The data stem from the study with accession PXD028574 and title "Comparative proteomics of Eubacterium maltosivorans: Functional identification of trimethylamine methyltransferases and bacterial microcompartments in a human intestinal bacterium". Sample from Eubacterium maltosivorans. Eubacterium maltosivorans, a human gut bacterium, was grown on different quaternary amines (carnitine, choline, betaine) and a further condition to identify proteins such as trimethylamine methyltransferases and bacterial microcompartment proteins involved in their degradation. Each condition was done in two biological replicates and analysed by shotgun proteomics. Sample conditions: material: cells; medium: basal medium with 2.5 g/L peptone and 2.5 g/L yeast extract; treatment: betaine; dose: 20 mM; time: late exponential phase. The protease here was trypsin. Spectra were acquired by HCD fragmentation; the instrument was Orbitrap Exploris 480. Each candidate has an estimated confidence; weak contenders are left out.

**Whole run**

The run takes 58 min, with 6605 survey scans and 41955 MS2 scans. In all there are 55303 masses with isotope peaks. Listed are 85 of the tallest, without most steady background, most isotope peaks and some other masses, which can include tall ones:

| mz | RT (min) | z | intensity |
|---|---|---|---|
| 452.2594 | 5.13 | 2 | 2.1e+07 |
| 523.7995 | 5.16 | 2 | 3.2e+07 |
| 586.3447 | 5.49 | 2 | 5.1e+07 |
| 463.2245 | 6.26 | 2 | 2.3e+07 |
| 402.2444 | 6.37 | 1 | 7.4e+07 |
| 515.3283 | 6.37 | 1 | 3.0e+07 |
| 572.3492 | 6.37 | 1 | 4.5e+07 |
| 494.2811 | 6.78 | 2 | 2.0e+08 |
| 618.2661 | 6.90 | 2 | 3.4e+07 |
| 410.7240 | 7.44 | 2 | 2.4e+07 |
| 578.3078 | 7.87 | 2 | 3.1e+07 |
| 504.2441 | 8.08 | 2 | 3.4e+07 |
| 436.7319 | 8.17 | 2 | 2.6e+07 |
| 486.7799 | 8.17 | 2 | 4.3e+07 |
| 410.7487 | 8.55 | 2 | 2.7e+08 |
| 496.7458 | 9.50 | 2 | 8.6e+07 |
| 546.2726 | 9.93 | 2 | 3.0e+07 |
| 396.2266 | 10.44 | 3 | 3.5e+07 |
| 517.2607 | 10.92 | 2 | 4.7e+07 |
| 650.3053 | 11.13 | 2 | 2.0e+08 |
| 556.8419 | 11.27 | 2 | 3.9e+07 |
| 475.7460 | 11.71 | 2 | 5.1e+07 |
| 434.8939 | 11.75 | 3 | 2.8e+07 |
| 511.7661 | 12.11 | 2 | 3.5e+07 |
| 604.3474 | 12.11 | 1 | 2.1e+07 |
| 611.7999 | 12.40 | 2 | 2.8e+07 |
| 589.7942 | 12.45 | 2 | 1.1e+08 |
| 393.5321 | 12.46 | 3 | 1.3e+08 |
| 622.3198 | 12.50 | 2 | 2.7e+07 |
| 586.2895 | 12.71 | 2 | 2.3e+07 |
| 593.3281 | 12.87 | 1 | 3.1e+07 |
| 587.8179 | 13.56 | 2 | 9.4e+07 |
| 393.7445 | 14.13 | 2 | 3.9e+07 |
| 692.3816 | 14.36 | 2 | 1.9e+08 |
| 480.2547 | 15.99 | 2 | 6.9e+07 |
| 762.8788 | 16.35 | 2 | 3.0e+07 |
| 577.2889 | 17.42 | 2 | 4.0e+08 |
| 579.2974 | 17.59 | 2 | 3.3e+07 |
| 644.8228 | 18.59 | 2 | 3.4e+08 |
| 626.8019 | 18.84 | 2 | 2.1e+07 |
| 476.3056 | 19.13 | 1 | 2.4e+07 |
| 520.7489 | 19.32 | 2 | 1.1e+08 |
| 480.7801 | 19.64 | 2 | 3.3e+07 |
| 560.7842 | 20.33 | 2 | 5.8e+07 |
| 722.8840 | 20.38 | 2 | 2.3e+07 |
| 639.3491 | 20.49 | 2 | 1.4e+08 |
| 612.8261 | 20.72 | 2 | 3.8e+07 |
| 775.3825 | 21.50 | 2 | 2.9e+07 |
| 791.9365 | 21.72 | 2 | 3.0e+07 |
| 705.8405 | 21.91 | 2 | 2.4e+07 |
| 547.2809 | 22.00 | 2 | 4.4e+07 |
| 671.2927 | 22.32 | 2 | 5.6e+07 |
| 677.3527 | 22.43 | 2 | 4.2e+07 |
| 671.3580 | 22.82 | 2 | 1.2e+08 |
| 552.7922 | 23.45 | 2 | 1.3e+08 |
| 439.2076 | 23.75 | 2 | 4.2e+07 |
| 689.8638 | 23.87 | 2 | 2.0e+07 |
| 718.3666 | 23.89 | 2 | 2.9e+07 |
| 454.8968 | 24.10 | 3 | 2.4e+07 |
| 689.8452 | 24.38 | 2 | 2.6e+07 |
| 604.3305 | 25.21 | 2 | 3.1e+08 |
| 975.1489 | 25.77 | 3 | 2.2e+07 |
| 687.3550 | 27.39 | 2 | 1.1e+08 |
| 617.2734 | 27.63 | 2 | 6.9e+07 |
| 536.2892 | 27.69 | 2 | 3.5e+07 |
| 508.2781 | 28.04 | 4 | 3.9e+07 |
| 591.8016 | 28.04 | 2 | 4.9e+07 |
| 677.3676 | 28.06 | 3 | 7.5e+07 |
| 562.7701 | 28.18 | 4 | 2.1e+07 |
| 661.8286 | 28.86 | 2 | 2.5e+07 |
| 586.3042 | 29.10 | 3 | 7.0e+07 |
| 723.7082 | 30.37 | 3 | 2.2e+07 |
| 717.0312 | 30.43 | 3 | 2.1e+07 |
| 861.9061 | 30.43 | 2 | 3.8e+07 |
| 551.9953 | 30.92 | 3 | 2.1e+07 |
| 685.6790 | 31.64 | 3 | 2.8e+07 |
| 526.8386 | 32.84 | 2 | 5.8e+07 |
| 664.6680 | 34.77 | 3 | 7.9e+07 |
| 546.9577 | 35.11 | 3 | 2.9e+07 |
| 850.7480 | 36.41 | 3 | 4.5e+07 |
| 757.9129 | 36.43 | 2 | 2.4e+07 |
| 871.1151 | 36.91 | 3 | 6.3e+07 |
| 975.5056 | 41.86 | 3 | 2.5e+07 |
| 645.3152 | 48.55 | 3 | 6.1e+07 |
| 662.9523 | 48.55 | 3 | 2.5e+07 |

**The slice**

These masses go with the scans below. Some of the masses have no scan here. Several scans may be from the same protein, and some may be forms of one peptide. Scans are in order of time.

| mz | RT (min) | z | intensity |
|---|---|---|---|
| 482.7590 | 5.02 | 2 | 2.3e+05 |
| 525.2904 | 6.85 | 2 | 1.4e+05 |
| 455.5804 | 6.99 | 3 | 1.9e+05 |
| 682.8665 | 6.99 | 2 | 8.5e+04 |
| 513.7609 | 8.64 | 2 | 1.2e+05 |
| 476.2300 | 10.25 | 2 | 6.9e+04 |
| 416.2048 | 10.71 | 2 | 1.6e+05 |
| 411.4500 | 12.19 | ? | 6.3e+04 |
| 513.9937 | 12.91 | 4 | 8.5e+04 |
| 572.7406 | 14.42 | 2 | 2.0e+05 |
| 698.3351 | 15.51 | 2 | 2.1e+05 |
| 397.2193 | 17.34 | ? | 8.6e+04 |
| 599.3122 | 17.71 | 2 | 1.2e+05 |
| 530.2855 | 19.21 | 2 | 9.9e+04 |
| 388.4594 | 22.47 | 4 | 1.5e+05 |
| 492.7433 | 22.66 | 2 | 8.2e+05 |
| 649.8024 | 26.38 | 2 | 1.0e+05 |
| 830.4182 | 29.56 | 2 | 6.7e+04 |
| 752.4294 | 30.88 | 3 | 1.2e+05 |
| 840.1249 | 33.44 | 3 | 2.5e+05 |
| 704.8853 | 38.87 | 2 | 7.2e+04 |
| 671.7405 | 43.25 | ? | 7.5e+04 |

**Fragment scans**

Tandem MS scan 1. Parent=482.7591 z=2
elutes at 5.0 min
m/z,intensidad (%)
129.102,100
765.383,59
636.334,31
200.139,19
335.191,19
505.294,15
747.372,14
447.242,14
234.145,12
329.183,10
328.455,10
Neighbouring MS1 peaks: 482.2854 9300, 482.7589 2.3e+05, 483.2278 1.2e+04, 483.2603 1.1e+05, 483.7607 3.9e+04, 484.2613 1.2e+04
Leading candidate: AKEMGITSK (99%)
From: Amino acid-binding protein (CPZ25_019040, A0A4P9CEZ6)
Identified fragments: y2 = 234.145; y3 = 335.191; y5 = 505.294; y6 = 636.334; y7 = 765.383; y8²⁺ = 447.242; b2 = 200.139; b3 = 329.183; y1-H2O = 129.102; y7-H2O = 747.372

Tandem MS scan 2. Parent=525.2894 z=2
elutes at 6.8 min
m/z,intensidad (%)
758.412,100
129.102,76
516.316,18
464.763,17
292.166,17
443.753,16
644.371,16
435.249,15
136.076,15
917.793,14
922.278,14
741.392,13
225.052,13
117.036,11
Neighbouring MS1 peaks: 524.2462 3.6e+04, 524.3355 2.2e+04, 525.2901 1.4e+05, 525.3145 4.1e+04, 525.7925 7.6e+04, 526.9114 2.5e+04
Leading candidate: YKNQLVER (99%)
From: Phage major capsid protein (CPZ25_007030, A0A4P9C6I5)
Identified fragments: y4 = 516.316; y5 = 644.371; y6 = 758.412; y7²⁺ = 443.753; b2 = 292.166; y6-NH3 = 741.392; y7-NH3²⁺ = 435.249; Imm-Y = 136.076

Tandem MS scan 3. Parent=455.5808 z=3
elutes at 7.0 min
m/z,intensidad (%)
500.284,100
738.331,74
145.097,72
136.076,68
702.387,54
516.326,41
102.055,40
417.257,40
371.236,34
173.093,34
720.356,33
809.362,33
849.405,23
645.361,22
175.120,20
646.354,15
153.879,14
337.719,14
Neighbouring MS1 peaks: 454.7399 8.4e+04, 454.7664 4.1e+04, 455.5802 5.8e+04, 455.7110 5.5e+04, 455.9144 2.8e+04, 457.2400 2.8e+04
Leading candidate: RTLEYGEVNKR (99%)
From: Phage major capsid protein (CPZ25_007030, A0A4P9C6I5)
Identified fragments: y1 = 175.120; y3 = 417.257; y4 = 516.326; y5 = 645.361; y6 = 702.387; b3 = 371.236; b4 = 500.284; b6 = 720.356; b7 = 849.405; Imm-E = 102.055; Imm-Y = 136.076

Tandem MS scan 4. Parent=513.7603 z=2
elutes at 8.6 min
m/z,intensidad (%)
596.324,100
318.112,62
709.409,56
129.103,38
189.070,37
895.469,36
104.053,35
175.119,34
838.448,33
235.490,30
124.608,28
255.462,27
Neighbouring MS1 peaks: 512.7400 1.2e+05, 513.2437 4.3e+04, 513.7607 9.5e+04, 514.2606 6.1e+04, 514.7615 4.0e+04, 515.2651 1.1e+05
Leading candidate: MGELGQVHR (99%)
From: Threonine--tRNA ligase (thrS, A0A4P9C758)
Identified fragments: y1 = 175.119; y5 = 596.324; y6 = 709.409; y7 = 838.448; y8 = 895.469; b2 = 189.070; b3 = 318.112; Imm-M = 104.053

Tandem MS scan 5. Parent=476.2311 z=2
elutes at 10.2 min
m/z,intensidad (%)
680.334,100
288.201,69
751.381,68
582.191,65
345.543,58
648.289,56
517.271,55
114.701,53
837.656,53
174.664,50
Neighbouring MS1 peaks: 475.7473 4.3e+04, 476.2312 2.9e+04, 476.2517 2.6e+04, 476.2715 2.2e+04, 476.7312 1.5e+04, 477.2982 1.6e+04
Leading candidate: EAAYNDLR (99%)
From: Class I SAM-dependent methyltransferase (CPZ25_010120, A0A4V1GM11)
Identified fragments: y2 = 288.201; y4 = 517.271; y5 = 680.334; y6 = 751.381

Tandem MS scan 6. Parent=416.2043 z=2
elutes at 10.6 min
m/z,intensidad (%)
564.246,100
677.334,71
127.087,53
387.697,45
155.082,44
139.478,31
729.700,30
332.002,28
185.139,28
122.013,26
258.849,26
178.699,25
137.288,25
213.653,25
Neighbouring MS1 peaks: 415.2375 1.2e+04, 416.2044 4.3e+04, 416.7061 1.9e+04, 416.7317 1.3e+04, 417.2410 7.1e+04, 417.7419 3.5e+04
Leading candidate: GPIEEMR (95%)
From: Phosphomethylpyrimidine synthase (CPZ25_011275, A0A4P9CAQ1)
Identified fragments: y4 = 564.246; y5 = 677.334; y6²⁺ = 387.697; b2 = 155.082; a2 = 127.087

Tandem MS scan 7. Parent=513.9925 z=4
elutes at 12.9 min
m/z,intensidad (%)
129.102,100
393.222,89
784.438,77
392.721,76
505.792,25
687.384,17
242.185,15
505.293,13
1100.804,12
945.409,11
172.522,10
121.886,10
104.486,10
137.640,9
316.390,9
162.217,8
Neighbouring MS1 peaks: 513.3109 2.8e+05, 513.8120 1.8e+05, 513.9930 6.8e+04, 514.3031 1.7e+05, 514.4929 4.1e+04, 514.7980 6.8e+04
Leading candidate: no reliable match

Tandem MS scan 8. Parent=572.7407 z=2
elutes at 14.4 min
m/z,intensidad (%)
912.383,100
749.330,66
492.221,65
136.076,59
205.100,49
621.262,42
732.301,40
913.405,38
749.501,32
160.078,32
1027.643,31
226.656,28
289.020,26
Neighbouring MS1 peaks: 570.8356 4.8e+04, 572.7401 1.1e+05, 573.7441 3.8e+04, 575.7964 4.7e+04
Leading candidate: MTYQEAMDR (99%)
From: Aspartate--tRNA ligase (aspS, A0A4P9CEJ2)
Identified fragments: y4 = 492.221; y5 = 621.262; y6 = 749.330; y7 = 912.383; y6-NH3 = 732.301; a2 = 205.100; Imm-Y = 136.076

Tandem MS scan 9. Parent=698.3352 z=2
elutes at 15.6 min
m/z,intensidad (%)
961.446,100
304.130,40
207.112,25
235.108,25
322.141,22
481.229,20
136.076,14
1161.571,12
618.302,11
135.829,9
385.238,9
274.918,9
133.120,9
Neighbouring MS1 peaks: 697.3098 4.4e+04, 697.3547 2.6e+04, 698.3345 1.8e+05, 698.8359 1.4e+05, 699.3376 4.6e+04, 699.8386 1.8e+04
Leading candidate: AYSLPTETEEQK (90%)
From: Sugar ABC transporter substrate-binding protein (CPZ25_011940, A0A4V1GM45)
Identified fragments: y8 = 961.446; y8²⁺ = 481.229; y10 = 1161.571; b2 = 235.108; b3 = 322.141; b3-H2O = 304.130; a2 = 207.112; Imm-Y = 136.076

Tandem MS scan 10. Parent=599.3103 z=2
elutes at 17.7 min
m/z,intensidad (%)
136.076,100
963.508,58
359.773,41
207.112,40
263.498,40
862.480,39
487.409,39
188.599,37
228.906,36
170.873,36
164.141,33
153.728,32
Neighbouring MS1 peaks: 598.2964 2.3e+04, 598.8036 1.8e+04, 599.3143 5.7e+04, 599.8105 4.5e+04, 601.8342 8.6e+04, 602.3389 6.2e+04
Leading candidate: YATGDVIYAPK (60%)
From: Uncharacterized protein (CPZ25_017540, A0A4P9CDN0), if the peptide is right
Identified fragments: y8 = 862.480; y9 = 963.508; a2 = 207.112; Imm-Y = 136.076

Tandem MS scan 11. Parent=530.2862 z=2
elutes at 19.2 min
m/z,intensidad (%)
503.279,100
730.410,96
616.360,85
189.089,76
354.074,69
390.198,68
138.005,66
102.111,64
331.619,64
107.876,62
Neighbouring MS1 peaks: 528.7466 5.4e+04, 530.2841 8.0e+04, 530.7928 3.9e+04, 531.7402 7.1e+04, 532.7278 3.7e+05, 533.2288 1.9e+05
Leading candidate: DTLNIINEK (99%)
From: Uncharacterized protein (CPZ25_017540, A0A4P9CDN0)
Identified fragments: y3 = 390.198; y4 = 503.279; y5 = 616.360; y6 = 730.410; a2 = 189.089

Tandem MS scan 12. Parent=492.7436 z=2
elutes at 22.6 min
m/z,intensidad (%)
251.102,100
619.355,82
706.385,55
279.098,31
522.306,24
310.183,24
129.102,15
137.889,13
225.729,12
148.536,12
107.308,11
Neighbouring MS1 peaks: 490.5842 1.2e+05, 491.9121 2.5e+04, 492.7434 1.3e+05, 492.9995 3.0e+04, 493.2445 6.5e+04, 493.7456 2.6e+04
Leading candidate: DYSPFLSR (90%)
From: Phage major capsid protein (CPZ25_007030, A0A4P9C6I5)
Identified fragments: y4 = 522.306; y5 = 619.355; y5²⁺ = 310.183; y6 = 706.385; b2 = 279.098; a2 = 251.102

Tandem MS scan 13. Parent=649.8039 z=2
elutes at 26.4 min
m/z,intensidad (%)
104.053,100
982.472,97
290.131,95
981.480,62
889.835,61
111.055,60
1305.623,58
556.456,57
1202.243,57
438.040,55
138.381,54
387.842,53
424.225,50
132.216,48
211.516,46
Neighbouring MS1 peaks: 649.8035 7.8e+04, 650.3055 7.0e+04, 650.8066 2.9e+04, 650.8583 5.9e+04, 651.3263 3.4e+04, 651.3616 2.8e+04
Leading candidate: MWGAVAQMYNK (60%)
From: Class I SAM-dependent methyltransferase (CPZ25_010120, A0A4V1GM11), if the peptide is right
Identified fragments: y3 = 424.225; y9 = 981.480; a2 = 290.131; Imm-M = 104.053

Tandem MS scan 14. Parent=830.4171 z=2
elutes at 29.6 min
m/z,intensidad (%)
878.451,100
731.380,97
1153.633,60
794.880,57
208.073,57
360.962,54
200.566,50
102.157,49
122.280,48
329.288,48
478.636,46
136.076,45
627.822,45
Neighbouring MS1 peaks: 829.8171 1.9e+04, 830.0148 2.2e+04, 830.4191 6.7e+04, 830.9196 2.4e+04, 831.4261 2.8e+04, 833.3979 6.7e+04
Leading candidate: AYGNTFKFPMNITR (60%)
From: dTDP-glucose 4,6-dehydratase (rfbB, A0A4P9C7T4), if the peptide is right
Identified fragments: y6 = 731.380; y7 = 878.451; y9 = 1153.633; Imm-Y = 136.076

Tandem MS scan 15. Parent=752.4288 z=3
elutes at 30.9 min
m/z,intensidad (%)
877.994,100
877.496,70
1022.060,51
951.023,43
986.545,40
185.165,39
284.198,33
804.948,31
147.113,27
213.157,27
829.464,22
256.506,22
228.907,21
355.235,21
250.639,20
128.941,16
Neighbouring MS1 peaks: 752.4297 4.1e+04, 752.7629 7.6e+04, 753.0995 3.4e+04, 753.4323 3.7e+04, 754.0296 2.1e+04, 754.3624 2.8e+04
Leading candidate: VLAAFPDEGKVRVEGVNILTK (90%)
From: Large ribosomal subunit protein uL24 (rplX, A0A4P9C847)
Identified fragments: y1 = 147.113; y16²⁺ = 877.496; y17²⁺ = 951.023; y18²⁺ = 986.545; y19²⁺ = 1022.060; b2 = 213.157; b3 = 284.198; b4 = 355.235; a2 = 185.165; y16²⁺+i = 877.994

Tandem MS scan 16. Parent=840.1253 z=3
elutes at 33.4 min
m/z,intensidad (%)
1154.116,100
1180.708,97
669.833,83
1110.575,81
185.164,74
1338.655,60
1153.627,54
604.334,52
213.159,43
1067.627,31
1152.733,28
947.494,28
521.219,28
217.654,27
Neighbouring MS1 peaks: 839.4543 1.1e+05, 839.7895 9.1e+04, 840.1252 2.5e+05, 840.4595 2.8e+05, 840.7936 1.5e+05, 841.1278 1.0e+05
Leading candidate: VLSTVGRPVGTLPMYETLSVAEAK (90%)
From: Phosphomethylpyrimidine synthase (CPZ25_011275, A0A4P9CAQ1)
Identified fragments: y6 = 604.334; y9 = 947.494; y10 = 1110.575; y12 = 1338.655; y12²⁺ = 669.833; y22²⁺ = 1153.627; b2 = 213.159; b11 = 1067.627; b12 = 1180.708; a2 = 185.164

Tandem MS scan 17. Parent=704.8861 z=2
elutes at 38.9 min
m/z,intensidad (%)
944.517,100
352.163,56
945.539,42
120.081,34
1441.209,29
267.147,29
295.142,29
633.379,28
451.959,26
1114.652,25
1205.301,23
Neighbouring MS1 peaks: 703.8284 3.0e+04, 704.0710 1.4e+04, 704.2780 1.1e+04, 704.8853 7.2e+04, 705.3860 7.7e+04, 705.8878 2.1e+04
Leading candidate: FFGLPQSPQLFK (90%)
From: Aspartate--tRNA ligase (aspS, A0A4P9CEJ2)
Identified fragments: y8 = 944.517; b2 = 295.142; b3 = 352.163; a2 = 267.147; Imm-F = 120.081

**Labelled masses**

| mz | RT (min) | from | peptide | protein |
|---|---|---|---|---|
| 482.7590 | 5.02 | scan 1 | AKEMGITSK | Amino acid-binding protein (A0A4P9CEZ6) |
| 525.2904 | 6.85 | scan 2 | YKNQLVER | Phage major capsid protein (A0A4P9C6I5) |
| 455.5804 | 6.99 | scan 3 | RTLEYGEVNKR | Phage major capsid protein (A0A4P9C6I5) |
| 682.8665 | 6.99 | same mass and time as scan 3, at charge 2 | RTLEYGEVNKR | Phage major capsid protein (A0A4P9C6I5) |
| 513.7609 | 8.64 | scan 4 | MGELGQVHR | thrS |
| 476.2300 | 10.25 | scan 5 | EAAYNDLR | Class I SAM-dependent methyltransferase (A0A4V1GM11) |
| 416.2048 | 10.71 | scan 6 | GPIEEMR | Phosphomethylpyrimidine synthase (A0A4P9CAQ1) |
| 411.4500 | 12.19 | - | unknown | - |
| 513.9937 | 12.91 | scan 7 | unknown | - |
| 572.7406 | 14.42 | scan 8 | MTYQEAMDR | aspS |
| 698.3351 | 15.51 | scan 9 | AYSLPTETEEQK | Sugar ABC transporter substrate-binding protein (A0A4V1GM45) |
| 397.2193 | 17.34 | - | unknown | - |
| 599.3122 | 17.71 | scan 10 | YATGDVIYAPK (uncertain) | Uncharacterized protein (A0A4P9CDN0), if the peptide is right |
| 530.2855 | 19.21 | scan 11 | DTLNIINEK | Uncharacterized protein (A0A4P9CDN0) |
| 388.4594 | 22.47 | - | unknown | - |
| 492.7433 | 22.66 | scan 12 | DYSPFLSR | Phage major capsid protein (A0A4P9C6I5) |
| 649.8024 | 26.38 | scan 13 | MWGAVAQMYNK (uncertain) | Class I SAM-dependent methyltransferase (A0A4V1GM11), if the peptide is right |
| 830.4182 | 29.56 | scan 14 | AYGNTFKFPMNITR (uncertain) | rfbB, if the peptide is right |
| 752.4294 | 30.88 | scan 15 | VLAAFPDEGKVRVEGVNILTK | rplX |
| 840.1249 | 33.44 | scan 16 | VLSTVGRPVGTLPMYETLSVAEAK | Phosphomethylpyrimidine synthase (A0A4P9CAQ1) |
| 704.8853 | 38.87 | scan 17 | FFGLPQSPQLFK | aspS |
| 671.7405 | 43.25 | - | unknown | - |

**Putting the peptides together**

- Scans 2, 3 and 12: 3 peptides of Phage major capsid protein (CPZ25_007030, A0A4P9C6I5). These scans cover residues 38-45, 56-66 and 218-225 of its 313 residues.
- Scans 6 and 16: 2 peptides of Phosphomethylpyrimidine synthase (CPZ25_011275, A0A4P9CAQ1). These scans cover residues 100-106 and 109-132 of its 427 residues.
- Scans 8 and 17: 2 peptides of Aspartate--tRNA ligase (aspS, A0A4P9CEJ2). These scans cover residues 194-205 and 278-286 of its 591 residues.